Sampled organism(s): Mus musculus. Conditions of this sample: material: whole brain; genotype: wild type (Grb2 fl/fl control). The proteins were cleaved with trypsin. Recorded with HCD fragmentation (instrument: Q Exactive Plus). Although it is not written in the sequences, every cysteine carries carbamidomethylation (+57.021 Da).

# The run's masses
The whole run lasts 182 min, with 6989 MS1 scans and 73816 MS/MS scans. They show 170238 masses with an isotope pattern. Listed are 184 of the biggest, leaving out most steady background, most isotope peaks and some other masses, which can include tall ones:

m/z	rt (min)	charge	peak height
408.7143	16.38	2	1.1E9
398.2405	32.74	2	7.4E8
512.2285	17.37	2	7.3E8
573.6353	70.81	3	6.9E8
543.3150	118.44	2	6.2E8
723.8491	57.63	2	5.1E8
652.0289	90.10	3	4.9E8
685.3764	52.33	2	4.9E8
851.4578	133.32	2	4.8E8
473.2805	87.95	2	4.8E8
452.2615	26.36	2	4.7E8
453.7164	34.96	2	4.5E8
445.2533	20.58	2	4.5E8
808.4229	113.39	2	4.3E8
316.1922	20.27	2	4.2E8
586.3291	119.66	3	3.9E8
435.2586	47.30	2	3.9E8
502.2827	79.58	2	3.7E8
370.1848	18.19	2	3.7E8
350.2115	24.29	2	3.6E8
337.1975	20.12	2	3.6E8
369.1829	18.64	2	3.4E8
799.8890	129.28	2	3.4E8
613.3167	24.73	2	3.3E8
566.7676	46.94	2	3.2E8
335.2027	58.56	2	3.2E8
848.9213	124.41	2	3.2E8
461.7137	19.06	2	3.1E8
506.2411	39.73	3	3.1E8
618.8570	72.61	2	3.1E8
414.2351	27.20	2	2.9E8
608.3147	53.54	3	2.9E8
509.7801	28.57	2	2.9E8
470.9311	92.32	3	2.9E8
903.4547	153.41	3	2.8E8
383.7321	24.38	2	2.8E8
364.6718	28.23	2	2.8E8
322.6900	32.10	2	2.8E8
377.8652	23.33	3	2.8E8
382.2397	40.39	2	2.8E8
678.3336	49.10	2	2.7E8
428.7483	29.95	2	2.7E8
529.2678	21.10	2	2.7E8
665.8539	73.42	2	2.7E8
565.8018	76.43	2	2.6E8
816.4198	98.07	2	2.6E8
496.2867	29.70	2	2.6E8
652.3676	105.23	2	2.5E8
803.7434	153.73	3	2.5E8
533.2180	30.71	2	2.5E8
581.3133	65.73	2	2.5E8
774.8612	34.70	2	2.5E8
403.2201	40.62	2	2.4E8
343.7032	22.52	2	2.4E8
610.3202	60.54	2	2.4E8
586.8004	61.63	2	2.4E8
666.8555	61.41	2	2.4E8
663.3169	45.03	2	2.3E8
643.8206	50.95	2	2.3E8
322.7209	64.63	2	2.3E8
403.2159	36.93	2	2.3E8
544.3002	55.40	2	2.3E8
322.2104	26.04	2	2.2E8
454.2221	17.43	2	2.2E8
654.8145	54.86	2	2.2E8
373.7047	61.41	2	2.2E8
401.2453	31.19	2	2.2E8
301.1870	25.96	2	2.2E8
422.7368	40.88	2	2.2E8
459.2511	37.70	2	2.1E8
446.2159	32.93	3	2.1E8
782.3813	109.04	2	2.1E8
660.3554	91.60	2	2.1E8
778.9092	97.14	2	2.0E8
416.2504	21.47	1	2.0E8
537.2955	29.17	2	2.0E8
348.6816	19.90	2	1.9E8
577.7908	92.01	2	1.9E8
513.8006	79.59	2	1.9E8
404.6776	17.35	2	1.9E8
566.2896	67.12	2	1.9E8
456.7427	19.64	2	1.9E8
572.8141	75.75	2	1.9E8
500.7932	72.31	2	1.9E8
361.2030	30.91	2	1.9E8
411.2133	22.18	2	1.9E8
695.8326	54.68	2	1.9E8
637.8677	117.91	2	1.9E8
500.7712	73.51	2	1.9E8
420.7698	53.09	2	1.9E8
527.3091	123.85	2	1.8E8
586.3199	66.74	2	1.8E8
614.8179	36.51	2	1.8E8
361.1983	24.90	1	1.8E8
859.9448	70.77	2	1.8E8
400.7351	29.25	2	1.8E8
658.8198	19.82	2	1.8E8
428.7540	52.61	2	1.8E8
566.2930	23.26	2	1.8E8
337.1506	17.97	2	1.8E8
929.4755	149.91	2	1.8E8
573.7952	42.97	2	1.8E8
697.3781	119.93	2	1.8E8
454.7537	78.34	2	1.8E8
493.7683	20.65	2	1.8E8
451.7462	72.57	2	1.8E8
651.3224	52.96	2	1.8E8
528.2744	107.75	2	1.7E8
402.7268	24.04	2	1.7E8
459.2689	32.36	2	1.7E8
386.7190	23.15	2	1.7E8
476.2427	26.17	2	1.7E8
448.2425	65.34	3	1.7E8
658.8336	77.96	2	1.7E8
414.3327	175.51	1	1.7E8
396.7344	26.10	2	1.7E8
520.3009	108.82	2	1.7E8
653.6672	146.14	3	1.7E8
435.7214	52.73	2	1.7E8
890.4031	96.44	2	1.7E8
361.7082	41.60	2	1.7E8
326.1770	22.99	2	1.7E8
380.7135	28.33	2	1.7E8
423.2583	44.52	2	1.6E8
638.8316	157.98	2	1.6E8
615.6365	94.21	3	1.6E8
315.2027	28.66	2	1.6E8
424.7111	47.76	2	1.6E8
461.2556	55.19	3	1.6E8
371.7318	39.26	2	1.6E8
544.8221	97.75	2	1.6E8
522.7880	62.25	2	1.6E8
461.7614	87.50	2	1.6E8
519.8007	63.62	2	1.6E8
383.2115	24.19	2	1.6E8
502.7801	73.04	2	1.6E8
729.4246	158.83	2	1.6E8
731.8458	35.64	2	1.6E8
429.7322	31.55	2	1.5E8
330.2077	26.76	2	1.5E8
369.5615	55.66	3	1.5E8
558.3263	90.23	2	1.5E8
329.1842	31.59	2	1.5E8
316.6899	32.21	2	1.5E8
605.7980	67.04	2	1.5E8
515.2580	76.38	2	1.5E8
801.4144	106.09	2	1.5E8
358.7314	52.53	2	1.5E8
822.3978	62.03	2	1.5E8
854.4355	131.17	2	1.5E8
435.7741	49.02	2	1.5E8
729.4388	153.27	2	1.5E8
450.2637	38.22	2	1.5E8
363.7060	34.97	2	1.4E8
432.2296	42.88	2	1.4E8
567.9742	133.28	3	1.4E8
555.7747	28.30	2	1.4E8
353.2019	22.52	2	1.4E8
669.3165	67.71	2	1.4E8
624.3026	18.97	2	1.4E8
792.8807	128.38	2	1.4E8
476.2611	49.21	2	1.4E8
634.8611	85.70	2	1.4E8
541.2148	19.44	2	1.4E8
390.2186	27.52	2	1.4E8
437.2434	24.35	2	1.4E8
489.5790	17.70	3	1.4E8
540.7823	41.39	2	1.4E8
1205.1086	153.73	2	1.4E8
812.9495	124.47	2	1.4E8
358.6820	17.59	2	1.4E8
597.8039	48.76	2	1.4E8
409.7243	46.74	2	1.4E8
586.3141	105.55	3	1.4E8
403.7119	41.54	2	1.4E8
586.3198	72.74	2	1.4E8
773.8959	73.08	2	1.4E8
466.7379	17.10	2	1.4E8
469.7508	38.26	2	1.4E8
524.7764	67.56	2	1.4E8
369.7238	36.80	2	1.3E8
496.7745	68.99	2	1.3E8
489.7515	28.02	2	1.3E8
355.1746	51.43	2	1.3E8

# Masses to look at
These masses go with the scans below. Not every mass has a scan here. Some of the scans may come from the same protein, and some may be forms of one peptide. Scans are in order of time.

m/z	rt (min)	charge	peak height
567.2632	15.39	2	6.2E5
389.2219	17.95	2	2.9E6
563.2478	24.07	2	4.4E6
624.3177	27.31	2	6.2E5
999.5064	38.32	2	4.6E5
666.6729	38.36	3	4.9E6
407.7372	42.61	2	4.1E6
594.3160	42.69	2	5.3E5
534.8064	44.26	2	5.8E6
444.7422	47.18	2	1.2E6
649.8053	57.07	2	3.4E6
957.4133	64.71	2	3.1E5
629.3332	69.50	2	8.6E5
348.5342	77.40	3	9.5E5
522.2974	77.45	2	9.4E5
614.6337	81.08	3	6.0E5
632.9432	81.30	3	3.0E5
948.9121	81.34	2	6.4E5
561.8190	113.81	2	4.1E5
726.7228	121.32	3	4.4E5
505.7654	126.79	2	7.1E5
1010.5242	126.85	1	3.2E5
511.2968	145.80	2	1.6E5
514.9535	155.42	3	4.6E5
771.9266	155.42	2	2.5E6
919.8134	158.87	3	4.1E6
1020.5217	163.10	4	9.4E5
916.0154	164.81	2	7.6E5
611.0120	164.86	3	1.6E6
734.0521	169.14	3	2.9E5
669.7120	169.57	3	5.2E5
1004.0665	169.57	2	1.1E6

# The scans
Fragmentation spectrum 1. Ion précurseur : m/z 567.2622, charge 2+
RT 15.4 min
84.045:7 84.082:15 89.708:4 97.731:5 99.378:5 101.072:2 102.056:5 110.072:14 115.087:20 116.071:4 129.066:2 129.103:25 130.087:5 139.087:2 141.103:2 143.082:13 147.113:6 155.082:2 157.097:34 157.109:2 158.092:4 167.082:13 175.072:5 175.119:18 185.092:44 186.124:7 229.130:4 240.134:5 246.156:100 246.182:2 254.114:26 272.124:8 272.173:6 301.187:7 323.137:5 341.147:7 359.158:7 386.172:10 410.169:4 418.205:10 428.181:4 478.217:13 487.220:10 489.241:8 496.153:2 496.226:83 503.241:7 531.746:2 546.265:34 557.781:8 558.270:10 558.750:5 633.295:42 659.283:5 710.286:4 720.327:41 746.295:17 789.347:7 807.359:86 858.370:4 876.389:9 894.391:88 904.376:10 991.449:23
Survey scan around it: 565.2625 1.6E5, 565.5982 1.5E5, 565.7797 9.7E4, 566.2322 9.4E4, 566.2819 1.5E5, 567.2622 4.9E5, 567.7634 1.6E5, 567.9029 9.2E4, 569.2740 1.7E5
Hits: {"AAPSSSSGAGDAR": "99%"}
Protein: Lysophosphatidylcholine acyltransferase 1 (Lpcat1, Q3TFD2)
Fragment annotation: y2 246.156; y10 894.391; y9 807.359; y11++ 496.226; int PS 185.092; y7 633.295; y8 720.327; int PS-CO 157.097; y6 546.265; int PSS-H2O 254.114; y11 991.449; a2 115.087; y1 175.119; int PS-H2O 167.082; b2 143.082; y11-H2O++ 487.220; y4 418.205; y10-H2O 876.389; y5 489.241; int PSS 272.124; int PSSS 359.158; y9-H2O 789.347; int SS 175.072; b3 240.134; prec-NH3++ 558.750; y2-NH3 229.130; y1-NH3 158.092; y1-H2O 157.109; int GA-CO 101.072; y12++ 531.746; int GA 129.066

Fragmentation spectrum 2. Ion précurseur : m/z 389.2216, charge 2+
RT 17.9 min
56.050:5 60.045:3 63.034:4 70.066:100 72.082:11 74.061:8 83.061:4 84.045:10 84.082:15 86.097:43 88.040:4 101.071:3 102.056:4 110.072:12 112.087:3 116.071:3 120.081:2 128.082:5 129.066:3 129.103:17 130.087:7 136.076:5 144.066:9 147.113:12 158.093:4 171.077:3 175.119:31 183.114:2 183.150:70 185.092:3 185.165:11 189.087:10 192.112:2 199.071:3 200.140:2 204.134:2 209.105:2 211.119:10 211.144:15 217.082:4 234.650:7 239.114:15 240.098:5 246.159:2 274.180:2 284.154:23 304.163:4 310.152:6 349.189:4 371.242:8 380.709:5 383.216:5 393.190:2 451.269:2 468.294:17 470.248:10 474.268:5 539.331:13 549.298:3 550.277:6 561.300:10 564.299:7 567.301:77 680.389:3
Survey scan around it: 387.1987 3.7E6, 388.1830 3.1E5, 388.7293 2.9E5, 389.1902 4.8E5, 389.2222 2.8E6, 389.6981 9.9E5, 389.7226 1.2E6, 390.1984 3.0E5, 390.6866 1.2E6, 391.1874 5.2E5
Hits: {"PLPSHAR": "99%"}
Protein: Isoform 4 of Myelin basic protein (Mbp, P04370-4)
Fragment annotation: imm(P) 70.066; y5 567.301; a2 183.150; imm(L/I) 86.097; y1 175.119; y5++ 284.154; b2 211.144; imm(H) 110.072; y4 470.248; y5-NH3 550.277; prec-NH3++ 380.709; y3 383.216; y1-NH3 158.093; imm(R-NH3) 112.087; imm(S) 60.045; y6 680.389; int PS 185.092; int PSHA 393.190; int HA 209.105; y2 246.159

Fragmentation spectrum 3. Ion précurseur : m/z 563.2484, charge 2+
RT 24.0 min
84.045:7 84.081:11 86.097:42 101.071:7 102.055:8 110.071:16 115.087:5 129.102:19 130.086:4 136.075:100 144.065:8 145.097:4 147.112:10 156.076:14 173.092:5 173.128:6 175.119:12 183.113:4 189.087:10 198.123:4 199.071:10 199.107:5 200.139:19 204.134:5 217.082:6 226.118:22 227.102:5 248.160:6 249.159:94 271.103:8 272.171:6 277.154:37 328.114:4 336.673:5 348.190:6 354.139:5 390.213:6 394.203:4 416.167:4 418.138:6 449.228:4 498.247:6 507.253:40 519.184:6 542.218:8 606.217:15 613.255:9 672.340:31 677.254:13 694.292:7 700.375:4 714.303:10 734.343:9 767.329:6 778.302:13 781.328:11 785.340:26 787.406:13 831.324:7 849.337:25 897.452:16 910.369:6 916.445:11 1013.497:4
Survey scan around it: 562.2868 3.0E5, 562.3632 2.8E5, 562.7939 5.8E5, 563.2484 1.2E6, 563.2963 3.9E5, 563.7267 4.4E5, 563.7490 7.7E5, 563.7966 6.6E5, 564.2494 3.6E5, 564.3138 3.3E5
Hits: {"YLATASTM[Oxidation]DH": "99%"}
Protein: Isoform 4 of Myelin basic protein (Mbp, P04370-4) (or a close relative)
Fragment annotation: imm(Y) 136.075; a2 249.159; imm(L/I) 86.097; b2 277.154; y8-CH4SO 785.340; y8 849.337; imm(H) 110.071; y5 606.217; y1 156.076; y6 677.254; y7 778.302; int ST 189.087; y7-CH4SO 714.303; y6-CH4SO 613.255; y5-CH4SO 542.218; y2 271.103; y8-H2O 831.324; y4 519.184; b3 348.190; y3 418.138; int AT 173.092; y3-CH4SO 354.139; y8-H2O++ 416.167; int AT-CO 145.097

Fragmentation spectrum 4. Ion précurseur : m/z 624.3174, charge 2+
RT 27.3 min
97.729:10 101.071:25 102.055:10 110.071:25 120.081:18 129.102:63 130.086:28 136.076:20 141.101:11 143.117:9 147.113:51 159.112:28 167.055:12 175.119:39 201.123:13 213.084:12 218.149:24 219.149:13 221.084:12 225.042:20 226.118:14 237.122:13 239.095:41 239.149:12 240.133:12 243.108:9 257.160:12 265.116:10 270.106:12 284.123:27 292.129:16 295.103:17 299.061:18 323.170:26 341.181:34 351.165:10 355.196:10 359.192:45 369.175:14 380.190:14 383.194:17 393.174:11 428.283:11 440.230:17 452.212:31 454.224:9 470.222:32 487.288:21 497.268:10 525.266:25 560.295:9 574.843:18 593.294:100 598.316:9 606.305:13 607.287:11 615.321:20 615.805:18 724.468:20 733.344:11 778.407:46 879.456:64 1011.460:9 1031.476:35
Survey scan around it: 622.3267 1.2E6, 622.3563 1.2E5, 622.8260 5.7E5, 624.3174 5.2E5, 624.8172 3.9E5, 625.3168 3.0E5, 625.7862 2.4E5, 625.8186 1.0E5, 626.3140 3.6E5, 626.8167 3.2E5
Hits: {"[Gln->pyro-Glu]-QASVTYQKPDK": "99%"}
Protein: Syndecan-3 (Sdc3, Q64519)
Fragment annotation: y7 879.456; y1-H2O 129.102; y1 147.113; y6 778.407; y3 359.192; y3-H2O 341.181; b5 470.222; b5-H2O 452.212; y1-NH3 130.086; imm(Q) 101.071; y4 487.288; imm(Y) 136.076; prec-NH3++ 615.805; y7++ 440.230; b4 369.175; b3 270.106; int TYQ 393.174; b4-H2O 351.165; y10-NH3++ 560.295; y5-NH3 598.316

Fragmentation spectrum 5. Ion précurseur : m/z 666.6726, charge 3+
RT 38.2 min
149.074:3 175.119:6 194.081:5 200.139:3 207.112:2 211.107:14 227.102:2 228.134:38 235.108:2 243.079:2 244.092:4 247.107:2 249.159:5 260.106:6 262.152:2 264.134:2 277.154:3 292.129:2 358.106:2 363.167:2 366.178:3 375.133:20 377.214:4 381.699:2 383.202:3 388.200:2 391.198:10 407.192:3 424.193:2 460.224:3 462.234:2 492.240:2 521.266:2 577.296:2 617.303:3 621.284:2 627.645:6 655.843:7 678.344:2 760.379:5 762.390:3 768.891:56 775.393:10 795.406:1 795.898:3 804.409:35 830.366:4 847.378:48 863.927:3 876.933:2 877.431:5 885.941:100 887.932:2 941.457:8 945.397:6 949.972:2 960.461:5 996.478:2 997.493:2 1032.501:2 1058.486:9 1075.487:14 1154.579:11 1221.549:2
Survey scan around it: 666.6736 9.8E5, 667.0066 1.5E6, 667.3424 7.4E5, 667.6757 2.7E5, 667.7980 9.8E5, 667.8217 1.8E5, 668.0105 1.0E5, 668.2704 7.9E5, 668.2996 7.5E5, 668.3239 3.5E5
Hits: {"VQYAPERPGPQPTAETTR": "99%"}
Protein: Beta-arrestin-1 (Arrb1, Q8BWG8)
Fragment annotation: y16++ 885.941; y14++ 768.891; b2 228.134; y15++ 804.409; b2-NH3 211.107; y11 1154.579; y7 775.393; b3 391.198; y17-NH3++ 941.457; y12++ 655.843; y1 175.119; y14-NH3++ 760.379; y16-NH3++ 877.431; y3 377.214; int PER 383.202; y15-NH3++ 795.898; a2 200.139; int QYA 363.167; int YA-CO 207.112; y5 577.296; y6 678.344; y17++ 949.972; int PE 227.102; y9-NH3++ 492.240; int YA 235.108; int QY 292.129; int QY-CO 264.134; y7++ 388.200; y16-H2O++ 876.933; b4 462.234; y15-H2O++ 795.406

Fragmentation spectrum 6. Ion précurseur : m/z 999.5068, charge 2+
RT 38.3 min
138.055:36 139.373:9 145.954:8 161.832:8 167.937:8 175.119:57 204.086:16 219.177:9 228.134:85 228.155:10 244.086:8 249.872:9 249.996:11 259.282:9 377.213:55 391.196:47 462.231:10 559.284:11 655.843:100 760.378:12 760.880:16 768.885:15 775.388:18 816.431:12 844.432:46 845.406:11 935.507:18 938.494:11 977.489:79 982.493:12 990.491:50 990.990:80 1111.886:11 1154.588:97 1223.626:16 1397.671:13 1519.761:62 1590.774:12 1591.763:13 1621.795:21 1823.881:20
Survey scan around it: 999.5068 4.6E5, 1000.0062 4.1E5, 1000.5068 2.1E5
Same neutral mass as scan 5, at another charge and at about the same time. Recurring here: that scan's b3, b4, y1, y3, y7, y11, y12++ and y14++.
Hits: {"VQYAPERPGPQPTAETTR": "99%"}
Protein: Beta-arrestin-1 (Arrb1, Q8BWG8)
Fragment annotation: y12++ 655.843; y11 1154.588; b2 228.134; prec-NH3++ 990.990; y14-NH3 1519.761; y1 175.119; y3 377.213; prec-H2O++ 990.491; b3 391.196; b7 844.432; b15 1621.795; b17 1823.881; y7 775.388; b11 1223.626; y14-NH3++ iso1 760.880; y14++ 768.885; a7 816.431; y9-H2O 982.493; y15-NH3 1590.774; y14-NH3++ 760.378; b5 559.284; b4 462.231

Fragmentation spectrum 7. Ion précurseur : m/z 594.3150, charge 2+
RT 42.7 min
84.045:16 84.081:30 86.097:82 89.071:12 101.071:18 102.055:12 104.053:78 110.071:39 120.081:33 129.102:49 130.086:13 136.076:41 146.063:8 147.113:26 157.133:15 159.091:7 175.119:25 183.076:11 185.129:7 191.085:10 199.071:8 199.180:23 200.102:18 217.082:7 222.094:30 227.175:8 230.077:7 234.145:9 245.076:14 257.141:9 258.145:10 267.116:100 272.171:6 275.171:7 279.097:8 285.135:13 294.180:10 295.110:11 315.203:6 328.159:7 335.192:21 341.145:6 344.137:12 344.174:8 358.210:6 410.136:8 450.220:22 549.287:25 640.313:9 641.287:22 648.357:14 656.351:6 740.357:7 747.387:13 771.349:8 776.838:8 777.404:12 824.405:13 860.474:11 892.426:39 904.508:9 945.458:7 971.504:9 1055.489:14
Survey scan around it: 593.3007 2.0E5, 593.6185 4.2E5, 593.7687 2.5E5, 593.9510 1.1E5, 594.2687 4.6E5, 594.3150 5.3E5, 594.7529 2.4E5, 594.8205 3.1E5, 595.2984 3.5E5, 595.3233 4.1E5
Hits: {"AQQLTELEQK": "99%"}
Protein: Leucine zipper protein 2 (Luzp2, Q8BGY3)
Fragment annotation: imm(L/I) 86.097; y1-H2O 129.102; imm(K-NH3) 84.081; y1 147.113; b2 200.102; imm(Q) 101.071; imm(E-H2O) 84.045; y1-NH3 130.086; y6 747.387; imm(E) 102.055; y7 860.474; b2-NH3 183.076; y2-NH3 258.145; y8-NH3 971.504; y2 275.171; b3 328.159
Probably mixed in: MYDEVVDTSK (2+, m/z 593.77): y2 234.145; b2 295.110; y3 335.192; b3 410.136; y4 450.220; y5 549.287; y6 648.357; y8 892.426; y9 1055.489

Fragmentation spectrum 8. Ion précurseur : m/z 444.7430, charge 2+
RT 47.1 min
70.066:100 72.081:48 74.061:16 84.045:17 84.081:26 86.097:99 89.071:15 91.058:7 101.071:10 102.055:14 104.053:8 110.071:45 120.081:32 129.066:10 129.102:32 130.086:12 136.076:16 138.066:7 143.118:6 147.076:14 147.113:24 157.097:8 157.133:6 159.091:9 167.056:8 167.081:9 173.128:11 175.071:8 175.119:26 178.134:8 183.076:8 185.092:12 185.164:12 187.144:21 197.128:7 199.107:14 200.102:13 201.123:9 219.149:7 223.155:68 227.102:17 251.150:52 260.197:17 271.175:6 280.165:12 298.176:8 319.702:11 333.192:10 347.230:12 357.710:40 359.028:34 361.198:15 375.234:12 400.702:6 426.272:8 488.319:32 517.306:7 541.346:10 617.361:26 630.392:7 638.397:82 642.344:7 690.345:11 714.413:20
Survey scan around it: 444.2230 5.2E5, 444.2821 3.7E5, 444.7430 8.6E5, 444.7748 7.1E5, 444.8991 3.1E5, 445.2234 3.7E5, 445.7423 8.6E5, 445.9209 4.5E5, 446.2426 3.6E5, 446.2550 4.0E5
Hits: {"SSPEISLR": "99%"}
Protein: Bridge-like lipid transfer protein family member 3B (Bltp3b, A2RSJ4)
Fragment annotation: imm(P) 70.066; imm(L/I) 86.097; y6++ 357.710; y4 488.319; y1 175.119; y5 617.361; y6 714.413; imm(E-H2O) 84.045; a2 147.076; imm(E) 102.055; y3 375.234; b2 175.071; y2-NH3 271.175

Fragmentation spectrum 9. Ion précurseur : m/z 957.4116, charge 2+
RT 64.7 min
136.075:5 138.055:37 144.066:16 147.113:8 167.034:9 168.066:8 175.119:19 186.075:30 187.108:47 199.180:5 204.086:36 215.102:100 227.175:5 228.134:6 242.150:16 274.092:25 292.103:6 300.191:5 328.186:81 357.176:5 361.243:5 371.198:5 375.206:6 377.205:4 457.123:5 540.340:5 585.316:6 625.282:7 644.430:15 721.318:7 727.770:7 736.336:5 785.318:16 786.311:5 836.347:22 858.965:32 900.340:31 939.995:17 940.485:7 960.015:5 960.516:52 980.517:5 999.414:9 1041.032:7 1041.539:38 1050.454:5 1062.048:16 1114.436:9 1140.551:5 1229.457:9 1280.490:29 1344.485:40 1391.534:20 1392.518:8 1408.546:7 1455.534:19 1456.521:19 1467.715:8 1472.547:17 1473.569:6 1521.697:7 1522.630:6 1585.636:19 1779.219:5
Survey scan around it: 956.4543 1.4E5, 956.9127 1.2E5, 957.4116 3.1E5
Hits: {"DVILQDDDVDCTM[Oxidation]TEK with an M+1 precursor": "99%"}
Protein: Protein kinase C epsilon type (Prkce, P16054)
Fragment annotation: b2 215.102; b3 328.186; a2 187.108; y11 1344.485; y7 900.340; y11-CH4SO 1280.490; y7-CH4SO 836.347; y12-NH3 1455.534; y13 1585.636; y12 1472.547; int LQ 242.150; y6 785.318; y9 1114.436; y10 1229.457; y8 999.414; y1 147.113; y12-CH4SO 1408.546; y6-CH4SO 721.318; y12-H2O++ 727.770; y5 625.282; int IL-CO 199.180; int IL 227.175; a3 300.191; int LQD 357.176; y3 377.205

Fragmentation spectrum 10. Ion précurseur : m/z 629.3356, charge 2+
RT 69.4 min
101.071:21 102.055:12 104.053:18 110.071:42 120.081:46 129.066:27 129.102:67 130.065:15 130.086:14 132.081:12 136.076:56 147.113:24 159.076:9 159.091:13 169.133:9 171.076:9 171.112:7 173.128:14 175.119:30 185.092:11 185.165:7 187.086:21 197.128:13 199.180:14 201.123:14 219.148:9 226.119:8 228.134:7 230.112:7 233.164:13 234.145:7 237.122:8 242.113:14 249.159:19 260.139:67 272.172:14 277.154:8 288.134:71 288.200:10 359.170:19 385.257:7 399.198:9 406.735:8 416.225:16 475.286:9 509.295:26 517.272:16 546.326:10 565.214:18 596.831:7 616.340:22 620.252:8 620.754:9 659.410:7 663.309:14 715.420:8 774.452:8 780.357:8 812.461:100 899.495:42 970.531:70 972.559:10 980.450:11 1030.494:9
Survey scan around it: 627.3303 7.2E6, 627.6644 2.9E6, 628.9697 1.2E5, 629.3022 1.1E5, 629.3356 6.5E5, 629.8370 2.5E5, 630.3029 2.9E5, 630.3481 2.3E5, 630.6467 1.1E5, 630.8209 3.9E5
Hits: {"TWASPVVTPGSR": "99%"}
Protein: Immunoglobulin superfamily member 1 (Igsf1, Q7TQA1)
Fragment annotation: y8 812.461; b2 288.134; y10 970.531; a2 260.139; y9 899.495; y1 175.119; y6 616.340; b3 359.170; y5 517.272; y4 416.225; int PGS 242.113; imm(W) 159.091; y4-NH3 399.198; y8++ 406.735

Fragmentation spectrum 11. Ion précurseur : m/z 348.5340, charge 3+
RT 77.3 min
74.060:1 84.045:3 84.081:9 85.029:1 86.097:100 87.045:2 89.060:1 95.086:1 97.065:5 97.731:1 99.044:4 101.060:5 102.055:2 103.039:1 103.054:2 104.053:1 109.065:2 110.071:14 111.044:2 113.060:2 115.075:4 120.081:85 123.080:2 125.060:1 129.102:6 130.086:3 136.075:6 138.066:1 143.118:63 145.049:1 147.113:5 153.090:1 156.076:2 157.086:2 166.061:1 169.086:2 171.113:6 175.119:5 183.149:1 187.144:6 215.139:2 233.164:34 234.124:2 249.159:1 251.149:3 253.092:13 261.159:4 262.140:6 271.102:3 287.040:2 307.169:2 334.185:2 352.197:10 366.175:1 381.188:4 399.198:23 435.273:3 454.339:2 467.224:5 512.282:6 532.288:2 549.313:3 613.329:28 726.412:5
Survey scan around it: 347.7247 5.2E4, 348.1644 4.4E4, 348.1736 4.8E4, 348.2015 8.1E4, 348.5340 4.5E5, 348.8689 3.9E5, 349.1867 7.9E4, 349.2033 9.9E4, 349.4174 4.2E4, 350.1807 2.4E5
Hits: {"GLFITIHDK": "99%"}
Protein: NADP-dependent malic enzyme, mitochondrial (Me3, Q8BMF3)
Fragment annotation: imm(L/I) 86.097; imm(F) 120.081; a2 143.118; int LF-CO 233.164; y5 613.329; y3 399.198; imm(H) 110.071; int HD 253.092; int TIH 352.197; imm(K-NH3) 84.081; b2 171.113; y4 512.282; y1-H2O 129.102; int IT-CO 187.144; y2 262.140; int TIHD 467.224; y6 726.412; y1 147.113; int LF 261.159; y3-H2O 381.188; int IH 251.149; y1-NH3 130.086; int TIH-H2O 334.185; int IT 215.139; y5++ 307.169; int IHD 366.175; y1++ 74.060

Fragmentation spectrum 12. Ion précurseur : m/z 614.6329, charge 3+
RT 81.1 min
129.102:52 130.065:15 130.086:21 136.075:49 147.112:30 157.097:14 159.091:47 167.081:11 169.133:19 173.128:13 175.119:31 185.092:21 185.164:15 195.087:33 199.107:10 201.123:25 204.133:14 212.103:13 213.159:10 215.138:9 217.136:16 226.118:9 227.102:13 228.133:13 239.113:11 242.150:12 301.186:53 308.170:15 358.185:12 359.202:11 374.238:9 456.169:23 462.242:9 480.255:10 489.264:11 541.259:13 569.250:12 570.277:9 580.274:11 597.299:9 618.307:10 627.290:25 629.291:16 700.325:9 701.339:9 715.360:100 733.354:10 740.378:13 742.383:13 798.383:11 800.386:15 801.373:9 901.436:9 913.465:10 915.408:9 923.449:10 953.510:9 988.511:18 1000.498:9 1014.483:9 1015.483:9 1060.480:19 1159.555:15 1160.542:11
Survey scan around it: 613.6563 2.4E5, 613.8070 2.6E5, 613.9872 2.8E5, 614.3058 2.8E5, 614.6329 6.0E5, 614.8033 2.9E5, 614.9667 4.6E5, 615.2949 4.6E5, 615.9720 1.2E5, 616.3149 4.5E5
Hits: {"GHIATM[Oxidation]LNSWPEDNIK": "99%"}
Protein: NADP-dependent malic enzyme, mitochondrial (Me3, Q8BMF3)
Fragment annotation: y6 715.360; y1-H2O 129.102; imm(W) 159.091; b2 195.087; y1 147.112; b6 627.290; int PEDN 456.169; y1-NH3 130.086; b3 308.170; b7 740.378; y6++ 358.185; y4 489.264; b5 480.255; y5 618.307; y7 901.436; b5-H2O 462.242; y3 374.238

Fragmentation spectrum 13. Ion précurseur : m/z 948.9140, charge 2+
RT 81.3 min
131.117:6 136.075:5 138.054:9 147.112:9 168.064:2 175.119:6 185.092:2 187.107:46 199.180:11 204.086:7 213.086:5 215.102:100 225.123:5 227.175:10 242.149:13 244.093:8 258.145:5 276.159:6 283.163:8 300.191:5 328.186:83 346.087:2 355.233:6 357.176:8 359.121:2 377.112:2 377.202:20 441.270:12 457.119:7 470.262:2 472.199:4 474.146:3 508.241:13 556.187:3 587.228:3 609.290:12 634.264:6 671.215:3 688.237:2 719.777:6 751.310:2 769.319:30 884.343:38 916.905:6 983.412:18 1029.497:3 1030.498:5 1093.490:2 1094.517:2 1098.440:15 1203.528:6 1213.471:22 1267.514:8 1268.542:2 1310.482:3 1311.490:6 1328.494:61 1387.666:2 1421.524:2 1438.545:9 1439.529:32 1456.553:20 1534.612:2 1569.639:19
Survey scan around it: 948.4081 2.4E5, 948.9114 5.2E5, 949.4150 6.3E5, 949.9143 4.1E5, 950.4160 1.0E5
Hits: {"DVILQDDDVDCTMTEK": "99%"}
Protein: Protein kinase C epsilon type (Prkce, P16054)
Fragment annotation: b2 215.102; b3 328.186; y11 1328.494; a2 187.107; y7 884.343; y12-NH3 1439.529; y6 769.319; y10 1213.471; y3 377.202; y12 1456.553; y13 1569.639; y8 983.412; y9 1098.440; y4 508.241; int LQ 242.149; b4 441.270; y5 609.290; int IL-CO 199.180; int IL 227.175; y12-H2O 1438.545; y1 147.112; int LQD 357.176; int QD 244.093; y12-H2O++ 719.777; int ILQ 355.233; y2-H2O 258.145; a3 300.191; int LQDD 472.199; y11-H2O 1310.482; int QDDD 474.146; int DDD 346.087; int ILQD 470.262; int DCT 377.112; y6-H2O 751.310; int QDD 359.121

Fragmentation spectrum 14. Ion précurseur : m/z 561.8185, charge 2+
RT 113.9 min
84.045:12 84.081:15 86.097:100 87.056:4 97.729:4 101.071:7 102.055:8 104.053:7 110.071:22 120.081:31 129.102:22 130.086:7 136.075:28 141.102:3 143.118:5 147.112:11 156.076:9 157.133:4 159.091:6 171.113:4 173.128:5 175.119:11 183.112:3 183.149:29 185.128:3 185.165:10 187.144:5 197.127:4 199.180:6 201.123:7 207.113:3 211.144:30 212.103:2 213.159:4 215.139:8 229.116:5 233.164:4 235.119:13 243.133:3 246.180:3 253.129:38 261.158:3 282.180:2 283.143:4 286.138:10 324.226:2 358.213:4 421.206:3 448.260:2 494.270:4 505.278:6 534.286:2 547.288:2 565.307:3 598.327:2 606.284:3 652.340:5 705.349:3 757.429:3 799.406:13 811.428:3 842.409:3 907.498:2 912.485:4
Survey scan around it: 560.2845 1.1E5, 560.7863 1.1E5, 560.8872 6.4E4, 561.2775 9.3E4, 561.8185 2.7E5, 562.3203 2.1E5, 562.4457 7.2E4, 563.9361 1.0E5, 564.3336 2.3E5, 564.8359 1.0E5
Hits: {"IPIFSAAGLPH": "99%"}
Protein: V-type proton ATPase subunit B, brain isoform (Atp6v1b2, P62814) (or a close relative)
Fragment annotation: imm(L/I) 86.097; y2 253.129; imm(F) 120.081; b2 211.144; a2 183.149; imm(H) 110.071; y2-H2O 235.119; y8 799.406; y1 156.076; y10++ 505.278; y7 652.340; int GL-CO 143.118; int GL 171.113; int PIF 358.213; y9 912.485; int IF-CO 233.164; y5 494.270; b8 757.429; int IF 261.158; y6 565.307; b3 324.226

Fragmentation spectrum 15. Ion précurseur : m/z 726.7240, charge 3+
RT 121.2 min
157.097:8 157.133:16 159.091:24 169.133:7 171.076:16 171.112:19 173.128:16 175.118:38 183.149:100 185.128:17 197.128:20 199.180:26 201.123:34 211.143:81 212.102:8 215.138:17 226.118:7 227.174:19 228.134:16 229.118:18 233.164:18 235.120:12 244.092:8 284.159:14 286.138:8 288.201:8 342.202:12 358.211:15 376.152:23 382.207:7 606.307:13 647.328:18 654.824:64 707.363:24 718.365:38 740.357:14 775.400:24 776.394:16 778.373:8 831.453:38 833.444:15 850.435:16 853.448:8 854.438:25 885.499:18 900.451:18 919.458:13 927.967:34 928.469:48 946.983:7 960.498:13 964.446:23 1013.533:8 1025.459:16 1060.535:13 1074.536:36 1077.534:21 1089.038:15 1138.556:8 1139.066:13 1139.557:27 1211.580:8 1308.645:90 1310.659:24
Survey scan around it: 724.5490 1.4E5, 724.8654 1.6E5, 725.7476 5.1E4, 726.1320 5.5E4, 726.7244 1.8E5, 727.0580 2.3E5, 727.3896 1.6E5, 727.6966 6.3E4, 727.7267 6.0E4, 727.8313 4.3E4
Against scan 14, the neutral mass is about 1055.53 Da heavier. Recurring here: that scan's b2. Shifted by that mass: that scan's y1 to 1211.580 (y10 here), y2 to 1308.645 (y11 here).
Hits: {"IPIFSAAGLPHNEIAAQICR": "99%"}
Protein: V-type proton ATPase subunit B, brain isoform (Atp6v1b2, P62814) (or a close relative)
Fragment annotation: a2 183.149; y11 1308.645; b2 211.143; y11++ 654.824; y17++ iso1 928.469; y6 718.365; y1 175.118; y7 831.453; y9 1074.536; y17++ 927.967; y16++ 854.438; y14++ 775.400; int GL 171.112; y5 647.328; int IA 185.128; int IA-CO 157.133; int PIF 358.211; y10++ 606.307; y17-NH3++ 919.458; y8 960.498; int PH 235.120; int NE 244.092; y10 1211.580

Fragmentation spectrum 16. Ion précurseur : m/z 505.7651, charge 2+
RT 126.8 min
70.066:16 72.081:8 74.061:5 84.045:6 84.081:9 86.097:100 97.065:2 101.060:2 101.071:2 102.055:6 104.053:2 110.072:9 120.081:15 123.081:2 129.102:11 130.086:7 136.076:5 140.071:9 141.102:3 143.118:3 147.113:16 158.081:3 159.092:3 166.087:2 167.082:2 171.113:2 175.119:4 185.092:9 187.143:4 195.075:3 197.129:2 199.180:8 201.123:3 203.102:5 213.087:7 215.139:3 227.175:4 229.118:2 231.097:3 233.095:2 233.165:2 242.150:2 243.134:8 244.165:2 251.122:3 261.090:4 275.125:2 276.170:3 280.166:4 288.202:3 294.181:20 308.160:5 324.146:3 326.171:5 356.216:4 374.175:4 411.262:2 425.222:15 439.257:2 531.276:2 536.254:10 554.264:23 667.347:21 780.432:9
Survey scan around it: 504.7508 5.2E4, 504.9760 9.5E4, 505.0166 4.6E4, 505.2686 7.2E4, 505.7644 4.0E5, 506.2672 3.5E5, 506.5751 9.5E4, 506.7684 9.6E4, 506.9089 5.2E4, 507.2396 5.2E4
Hits: {"ETLLEMFK": "99%"}
Protein: Threonine--tRNA ligase 1, cytoplasmic (Tars1, Q9D0R2)
Fragment annotation: imm(L/I) 86.097; y4 554.264; y5 667.347; y2 294.181; y1 147.113; y3 425.222; imm(F) 120.081; y1-H2O 129.102; y4-H2O 536.254; imm(K-NH3) 84.081; y6 780.432; int LE 243.134; int LL-CO 199.180; y1-NH3 130.086; b2-H2O 213.087; a1 102.055; imm(E-H2O) 84.045; imm(T) 74.061; a2 203.102; b3-H2O 326.171; int LEM 374.175; int EM 261.090; int LLE 356.216; int LL 227.175; int TL-CO 187.143; b2 231.097; y2-H2O 276.170; int TL 215.139; imm(M) 104.053; b4-H2O 439.257; int TL-H2O 197.129; int EM-CO 233.095

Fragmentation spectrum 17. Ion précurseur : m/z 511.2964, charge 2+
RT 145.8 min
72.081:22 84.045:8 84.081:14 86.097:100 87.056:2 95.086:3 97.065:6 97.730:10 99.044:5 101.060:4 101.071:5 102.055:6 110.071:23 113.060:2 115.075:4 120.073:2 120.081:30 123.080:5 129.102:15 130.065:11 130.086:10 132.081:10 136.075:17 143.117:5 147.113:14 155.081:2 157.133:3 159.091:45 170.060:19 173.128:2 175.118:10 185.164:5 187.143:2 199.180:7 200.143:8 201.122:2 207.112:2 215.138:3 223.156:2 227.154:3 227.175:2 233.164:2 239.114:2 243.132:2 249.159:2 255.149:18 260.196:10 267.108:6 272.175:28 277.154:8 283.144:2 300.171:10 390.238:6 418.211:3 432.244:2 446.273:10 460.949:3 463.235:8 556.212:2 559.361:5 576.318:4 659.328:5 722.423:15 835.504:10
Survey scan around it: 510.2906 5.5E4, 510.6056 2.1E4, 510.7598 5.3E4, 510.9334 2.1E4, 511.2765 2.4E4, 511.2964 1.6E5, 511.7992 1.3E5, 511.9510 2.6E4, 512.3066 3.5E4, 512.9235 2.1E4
Hits: {"WLYLWLK": "99%"}
Protein: Isoform 2 of Leucine-rich repeat LGI family member 2 (Lgi2, Q8K4Z0-2) (or a close relative)
Fragment annotation: imm(L/I) 86.097; imm(W) 159.091; a2 272.175; imm(Y) 136.075; y1-H2O 129.102; y5 722.423; y1 147.113; imm(K-NH3) 84.081; y2 260.196; b2 300.171; y3 446.273; y1-NH3 130.086; y6 835.504; int LY 277.154; b3 463.235; int LYL 390.238; y4 559.361; b4 576.318; int LY-CO 249.159

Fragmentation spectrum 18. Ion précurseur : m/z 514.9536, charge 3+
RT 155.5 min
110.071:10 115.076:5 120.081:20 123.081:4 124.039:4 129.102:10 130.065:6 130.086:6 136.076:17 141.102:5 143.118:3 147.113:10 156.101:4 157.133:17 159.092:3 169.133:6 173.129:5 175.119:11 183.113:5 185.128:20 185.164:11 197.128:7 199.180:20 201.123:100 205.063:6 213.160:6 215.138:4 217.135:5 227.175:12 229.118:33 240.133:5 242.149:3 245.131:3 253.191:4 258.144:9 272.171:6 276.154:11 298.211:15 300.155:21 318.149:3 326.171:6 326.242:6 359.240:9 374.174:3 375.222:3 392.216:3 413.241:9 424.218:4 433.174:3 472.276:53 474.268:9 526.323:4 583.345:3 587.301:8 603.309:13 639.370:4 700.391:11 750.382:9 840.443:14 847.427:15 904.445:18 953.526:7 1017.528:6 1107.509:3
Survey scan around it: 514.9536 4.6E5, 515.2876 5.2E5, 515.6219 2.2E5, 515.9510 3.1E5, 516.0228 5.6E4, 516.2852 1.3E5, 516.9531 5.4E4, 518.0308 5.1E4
Hits: {"DLAILLGM[Oxidation]LDPVEK": "99%"}
Protein: Peroxiredoxin-6 (Prdx6, O08709)
Fragment annotation: a2 201.123; y4 472.276; b2 229.118; b3 300.155; int IL-CO 199.180; int LA 185.128; y8 904.445; int LA-CO 157.133; int LAI 298.211; y7 847.427; y8-CH4SO 840.443; int IL 227.175; y2 276.154; y6 700.391; y1-H2O 129.102; y1 147.113; b4 413.241; y2-H2O 258.144; y5 587.301; int PV 197.128; y9-CH4SO 953.526; int LDP 326.171; int GM[Oxidation] 205.063; y1-NH3 130.086; int PV-CO 169.133; y9 1017.528; y7++ 424.218; b5 526.323; y7-CH4SO++ 392.216; int GM[Oxidation]LD 433.174; int LGM[Oxidation] 318.149; y3 375.222

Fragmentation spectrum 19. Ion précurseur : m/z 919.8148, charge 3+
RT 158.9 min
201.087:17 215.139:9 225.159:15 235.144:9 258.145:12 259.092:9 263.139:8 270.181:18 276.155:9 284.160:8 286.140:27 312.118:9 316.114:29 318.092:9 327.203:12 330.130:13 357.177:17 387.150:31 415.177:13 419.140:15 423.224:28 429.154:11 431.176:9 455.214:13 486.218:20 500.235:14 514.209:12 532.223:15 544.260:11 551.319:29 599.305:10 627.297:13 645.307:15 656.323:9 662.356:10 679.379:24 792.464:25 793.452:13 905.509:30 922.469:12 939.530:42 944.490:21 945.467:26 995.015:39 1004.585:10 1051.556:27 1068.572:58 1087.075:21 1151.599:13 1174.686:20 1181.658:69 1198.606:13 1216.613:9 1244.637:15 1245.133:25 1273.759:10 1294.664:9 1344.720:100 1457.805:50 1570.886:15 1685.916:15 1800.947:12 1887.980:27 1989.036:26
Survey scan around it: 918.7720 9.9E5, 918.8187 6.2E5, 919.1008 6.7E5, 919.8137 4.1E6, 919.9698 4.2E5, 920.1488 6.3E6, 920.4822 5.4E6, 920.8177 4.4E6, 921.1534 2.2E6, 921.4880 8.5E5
Hits: {"AVVGEEALTSDDLLYLEFLQKFEK": "99%"}
Protein: V-type proton ATPase subunit B, brain isoform (Atp6v1b2, P62814)
Fragment annotation: y10 1344.720; y9 1181.658; y8 1068.572; y11 1457.805; y7 939.530; y16++ 995.015; int GEEA 387.150; int GEE 316.114; y4 551.319; y3 423.224; y15 1887.980; y17++ 1051.556; int VGE 286.140; y16 1989.036; y6 792.464; y21++ iso1 1245.133; y5 679.379; y15++ 944.490; y18++ 1087.075; b3 270.181; int EA 201.087; int TSDD 419.140; y12 1570.886; y21++ 1244.637; y13 1685.916; int EEA 330.130; y19++ 1151.599; b4 327.203; y2-H2O 258.145; y14 1800.947; y5-NH3 662.356; b7 656.323; int SDD 318.092; int SDDL 431.176; int EE 259.092; int EEA-H2O 312.118; y2 276.155; int LT 215.139

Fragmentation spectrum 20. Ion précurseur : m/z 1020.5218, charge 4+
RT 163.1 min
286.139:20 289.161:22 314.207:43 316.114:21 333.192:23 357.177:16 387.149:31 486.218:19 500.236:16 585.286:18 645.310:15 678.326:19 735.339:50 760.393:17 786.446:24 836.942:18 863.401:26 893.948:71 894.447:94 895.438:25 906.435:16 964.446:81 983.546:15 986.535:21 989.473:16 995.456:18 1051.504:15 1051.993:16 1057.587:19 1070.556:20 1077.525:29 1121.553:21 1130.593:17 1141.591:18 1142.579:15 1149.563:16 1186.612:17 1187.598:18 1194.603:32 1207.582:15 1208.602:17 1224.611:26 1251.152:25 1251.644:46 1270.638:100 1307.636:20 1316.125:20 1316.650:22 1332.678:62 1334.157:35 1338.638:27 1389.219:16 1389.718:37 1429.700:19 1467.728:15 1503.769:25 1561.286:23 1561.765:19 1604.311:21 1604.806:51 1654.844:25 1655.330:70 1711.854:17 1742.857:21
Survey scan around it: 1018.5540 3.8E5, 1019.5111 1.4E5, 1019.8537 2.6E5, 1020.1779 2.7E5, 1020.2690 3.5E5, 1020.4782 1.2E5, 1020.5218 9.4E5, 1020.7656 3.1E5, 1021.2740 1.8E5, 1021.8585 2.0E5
Hits: {"AVVGEEALTSDDLLYLEFLQKFEKNFITQGPYENR with an M+2 precursor": "90%"}
Protein: V-type proton ATPase subunit B, brain isoform (Atp6v1b2, P62814)
Fragment annotation: y8 964.446; y21++ 1332.678; y26++ iso1 1604.806; y6 735.339; y20++ iso1 1251.644; y22++ iso1 1389.718; y19++ 1194.603; int GEEA 387.149; y9 1077.525; y11 1338.638; y7 863.401; y10 1224.611; y27++ 1654.844; y20++ 1251.152; y2 289.161; y26++ 1604.311; y14 1742.857; int GEE 316.114; y18-NH3++ 1121.553; int VGE 286.139; y5 678.326; b6 585.286; y22++ 1389.219; y10-NH3 1207.582

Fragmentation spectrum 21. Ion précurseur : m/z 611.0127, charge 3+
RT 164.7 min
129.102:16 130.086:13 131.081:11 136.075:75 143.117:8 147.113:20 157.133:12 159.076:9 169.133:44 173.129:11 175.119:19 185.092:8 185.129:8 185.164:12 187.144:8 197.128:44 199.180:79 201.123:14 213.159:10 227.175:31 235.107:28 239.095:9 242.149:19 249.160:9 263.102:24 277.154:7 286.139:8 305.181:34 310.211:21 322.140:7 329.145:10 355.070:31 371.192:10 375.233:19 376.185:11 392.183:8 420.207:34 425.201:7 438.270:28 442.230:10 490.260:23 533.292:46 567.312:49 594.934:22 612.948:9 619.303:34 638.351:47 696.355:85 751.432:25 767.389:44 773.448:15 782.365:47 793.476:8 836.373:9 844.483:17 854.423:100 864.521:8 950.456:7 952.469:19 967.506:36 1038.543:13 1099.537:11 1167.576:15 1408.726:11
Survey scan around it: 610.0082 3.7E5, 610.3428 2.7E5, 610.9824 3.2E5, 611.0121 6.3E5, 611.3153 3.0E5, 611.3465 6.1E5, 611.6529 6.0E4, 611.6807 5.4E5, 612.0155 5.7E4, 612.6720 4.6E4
Hits: {"LLPVLQEALSAYLDSAK": "99%"}
Protein: Exopolyphosphatase PRUNE1 (Prune1, Q8BIW1)
Fragment annotation: y8 854.423; y6 696.355; a2 199.180; imm(Y) 136.075; int PVLQE 567.312; int PVLQEA 638.351; y5 533.292; int PV-CO 169.133; y7 767.389; int PV 197.128; y9 967.506; y4 420.207; y3 305.181; b2 227.175; int PVLQ 438.270; int AY 235.107; int LPV 310.211; y1 147.113; int LQ 242.149; y1-H2O 129.102; y11 1167.576; y2-NH3 201.123; y10 1038.543; y1-NH3 130.086; int AL-CO 157.133; int VL-CO 185.164; int SA-CO 131.081; y13 1408.726; int LQEA 442.230; int VL 213.159; int LQE 371.192; int QEA 329.145; int SA 159.076; int YL-CO 249.160; int YLD 392.183; int AL 185.129; b7 793.476; b8 864.521; int SAY 322.140; int YL 277.154

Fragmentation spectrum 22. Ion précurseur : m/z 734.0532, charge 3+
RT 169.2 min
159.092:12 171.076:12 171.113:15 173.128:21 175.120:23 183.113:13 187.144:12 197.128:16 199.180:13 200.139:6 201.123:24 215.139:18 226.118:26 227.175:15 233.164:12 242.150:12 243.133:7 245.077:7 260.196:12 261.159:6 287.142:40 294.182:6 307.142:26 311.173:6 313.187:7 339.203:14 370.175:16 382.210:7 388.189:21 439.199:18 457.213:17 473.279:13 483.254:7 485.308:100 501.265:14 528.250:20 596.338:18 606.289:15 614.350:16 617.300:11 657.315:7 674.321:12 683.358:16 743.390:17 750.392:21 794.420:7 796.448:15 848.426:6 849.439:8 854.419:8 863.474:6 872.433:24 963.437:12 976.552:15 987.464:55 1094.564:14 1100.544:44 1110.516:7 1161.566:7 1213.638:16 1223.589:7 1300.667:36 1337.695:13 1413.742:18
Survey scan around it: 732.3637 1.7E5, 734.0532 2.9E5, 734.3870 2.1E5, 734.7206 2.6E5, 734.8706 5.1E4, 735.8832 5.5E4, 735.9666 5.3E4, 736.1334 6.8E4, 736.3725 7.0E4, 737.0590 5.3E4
Hits: {"[Acetyl]-MITSAAGIISLLDEEEPQLK": "99%"}
Protein: 26S proteasome non-ATPase regulatory subunit 1 (Psmd1, Q3TXS7)
Fragment annotation: y4 485.308; y8 987.464; y9 1100.544; b2 287.142; y11 1300.667; int PQ 226.118; y7 872.433; int IS 201.123; int IS-CO 173.128; b3 388.189; b5-H2O 528.250; int IT 215.139; y5-H2O 596.338; y12 1413.742; b4-H2O 457.213; y6 743.390; b3-H2O 370.175; y5 614.350; y10 1213.638; int IT-H2O 197.128; int GI 171.113; int II 227.175; int PQL 339.203; int IS-H2O 183.113; int II-CO 199.180; int QL 242.150; b7 674.321; int IT-CO 187.144; y2 260.196; b6 617.300; y7-H2O 854.419; int DE 245.077; int AAGI 313.187; y16++ 863.474

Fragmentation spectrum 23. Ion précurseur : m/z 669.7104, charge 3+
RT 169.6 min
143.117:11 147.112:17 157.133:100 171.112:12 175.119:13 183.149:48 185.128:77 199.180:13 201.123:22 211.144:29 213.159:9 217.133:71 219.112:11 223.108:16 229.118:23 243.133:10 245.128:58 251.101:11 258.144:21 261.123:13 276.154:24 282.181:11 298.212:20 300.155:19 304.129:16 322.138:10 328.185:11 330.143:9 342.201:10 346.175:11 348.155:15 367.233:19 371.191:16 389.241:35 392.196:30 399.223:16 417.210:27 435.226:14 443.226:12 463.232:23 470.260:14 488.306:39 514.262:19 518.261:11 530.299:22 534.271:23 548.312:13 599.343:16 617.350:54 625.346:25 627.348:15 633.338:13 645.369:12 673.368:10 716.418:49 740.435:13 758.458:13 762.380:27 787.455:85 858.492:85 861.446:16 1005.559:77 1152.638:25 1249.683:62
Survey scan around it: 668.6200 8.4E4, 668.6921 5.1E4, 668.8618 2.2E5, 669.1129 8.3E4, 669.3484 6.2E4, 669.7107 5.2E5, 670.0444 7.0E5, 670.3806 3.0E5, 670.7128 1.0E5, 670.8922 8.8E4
Hits: {"ALLSYPLPFFAAVEVLEK": "99%"}
Protein: Vesicular inhibitory amino acid transporter (Slc32a1, O35633)
Fragment annotation: a2 157.133; y7 787.455; y8 858.492; b2 185.128; y9 1005.559; int PF-CO 217.133; y11 1249.683; int PF 245.128; y5 617.350; y6 716.418; int PL-CO 183.149; y4 488.306; y3 389.241; int PFF 392.196; int PL 211.144; y11++ 625.346; y10 1152.638; y2 276.154; int PFFAA 534.271; int PFFA 463.232; int VE 229.118; b5-H2O 530.299; int LS 201.123; y2-H2O 258.144; b3 298.212; int AVE 300.155; b4-H2O 367.233; y1 147.112; int AAVE 371.191; int AVEV 399.223; int SY-CO 223.108; y5-H2O 599.343; int SYP 348.155; b6-H2O 627.348; b7-H2O 740.435; b5 548.312; int YP 261.123; int PFFAAV 633.338; int AV 171.112; int AV-CO 143.117; int SY 251.101; int VEV 328.185; int FA 219.112; int LE 243.133; int EVL 342.201; y12-NH3++ 673.368; int SYP-H2O 330.143; int VL 213.159

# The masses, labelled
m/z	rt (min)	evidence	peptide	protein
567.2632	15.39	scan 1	AAPSSSSGAGDAR	Lpcat1
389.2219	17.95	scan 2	PLPSHAR	Mbp
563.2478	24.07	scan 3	YLATASTM[Oxidation]DH	Mbp (or a close relative)
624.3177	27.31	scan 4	[Gln->pyro-Glu]-QASVTYQKPDK	Sdc3
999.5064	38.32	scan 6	VQYAPERPGPQPTAETTR	Arrb1
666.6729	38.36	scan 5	VQYAPERPGPQPTAETTR	Arrb1
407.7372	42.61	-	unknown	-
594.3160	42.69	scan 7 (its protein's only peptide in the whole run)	AQQLTELEQK	Luzp2 (rests on one peptide)
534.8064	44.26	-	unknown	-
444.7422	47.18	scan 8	SSPEISLR	Bltp3b
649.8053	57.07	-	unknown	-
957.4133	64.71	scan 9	DVILQDDDVDCTM[Oxidation]TEK with an M+1 precursor	Prkce
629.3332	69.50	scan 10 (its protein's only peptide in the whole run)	TWASPVVTPGSR	Igsf1 (rests on one peptide)
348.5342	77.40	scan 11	GLFITIHDK	Me3
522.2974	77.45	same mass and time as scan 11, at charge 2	GLFITIHDK	Me3
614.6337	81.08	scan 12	GHIATM[Oxidation]LNSWPEDNIK	Me3
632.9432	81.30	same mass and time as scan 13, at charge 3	DVILQDDDVDCTMTEK	Prkce
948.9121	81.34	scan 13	DVILQDDDVDCTMTEK	Prkce
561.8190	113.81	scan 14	IPIFSAAGLPH	Atp6v1b2 (or a close relative)
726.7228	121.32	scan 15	IPIFSAAGLPHNEIAAQICR	Atp6v1b2 (or a close relative)
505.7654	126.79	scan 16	ETLLEMFK	Tars1
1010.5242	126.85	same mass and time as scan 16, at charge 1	ETLLEMFK	Tars1
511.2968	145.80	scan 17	WLYLWLK	Lgi2 (or a close relative)
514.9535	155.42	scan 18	DLAILLGM[Oxidation]LDPVEK	Prdx6
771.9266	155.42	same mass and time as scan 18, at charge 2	DLAILLGM[Oxidation]LDPVEK	Prdx6
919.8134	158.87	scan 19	AVVGEEALTSDDLLYLEFLQKFEK	Atp6v1b2
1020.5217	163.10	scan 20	AVVGEEALTSDDLLYLEFLQKFEKNFITQGPYENR with an M+2 precursor	Atp6v1b2
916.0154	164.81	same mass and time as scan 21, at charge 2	LLPVLQEALSAYLDSAK	Prune1
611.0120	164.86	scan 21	LLPVLQEALSAYLDSAK	Prune1
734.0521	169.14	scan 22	[Acetyl]-MITSAAGIISLLDEEEPQLK	Psmd1
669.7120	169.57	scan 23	ALLSYPLPFFAAVEVLEK	Slc32a1
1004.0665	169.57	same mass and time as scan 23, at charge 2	ALLSYPLPFFAAVEVLEK	Slc32a1

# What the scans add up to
- Scans 2 and 3: 2 peptides of Isoform 4 of Myelin basic protein (Mbp, P04370-4). These scans cover residues 13-22 and 67-73 of its 195 residues. 1 of the peptides could also come from a close relative.
- Scans 11 and 12: 2 peptides of NADP-dependent malic enzyme, mitochondrial (Me3, Q8BMF3). These scans cover residues 157-181 of its 604 residues.
- Scans 14, 15, 19 and 20: 4 peptides of V-type proton ATPase subunit B, brain isoform (Atp6v1b2, P62814). These scans cover residues 189-208 and 437-471 of its 511 residues. 2 of the peptides could also come from a close relative.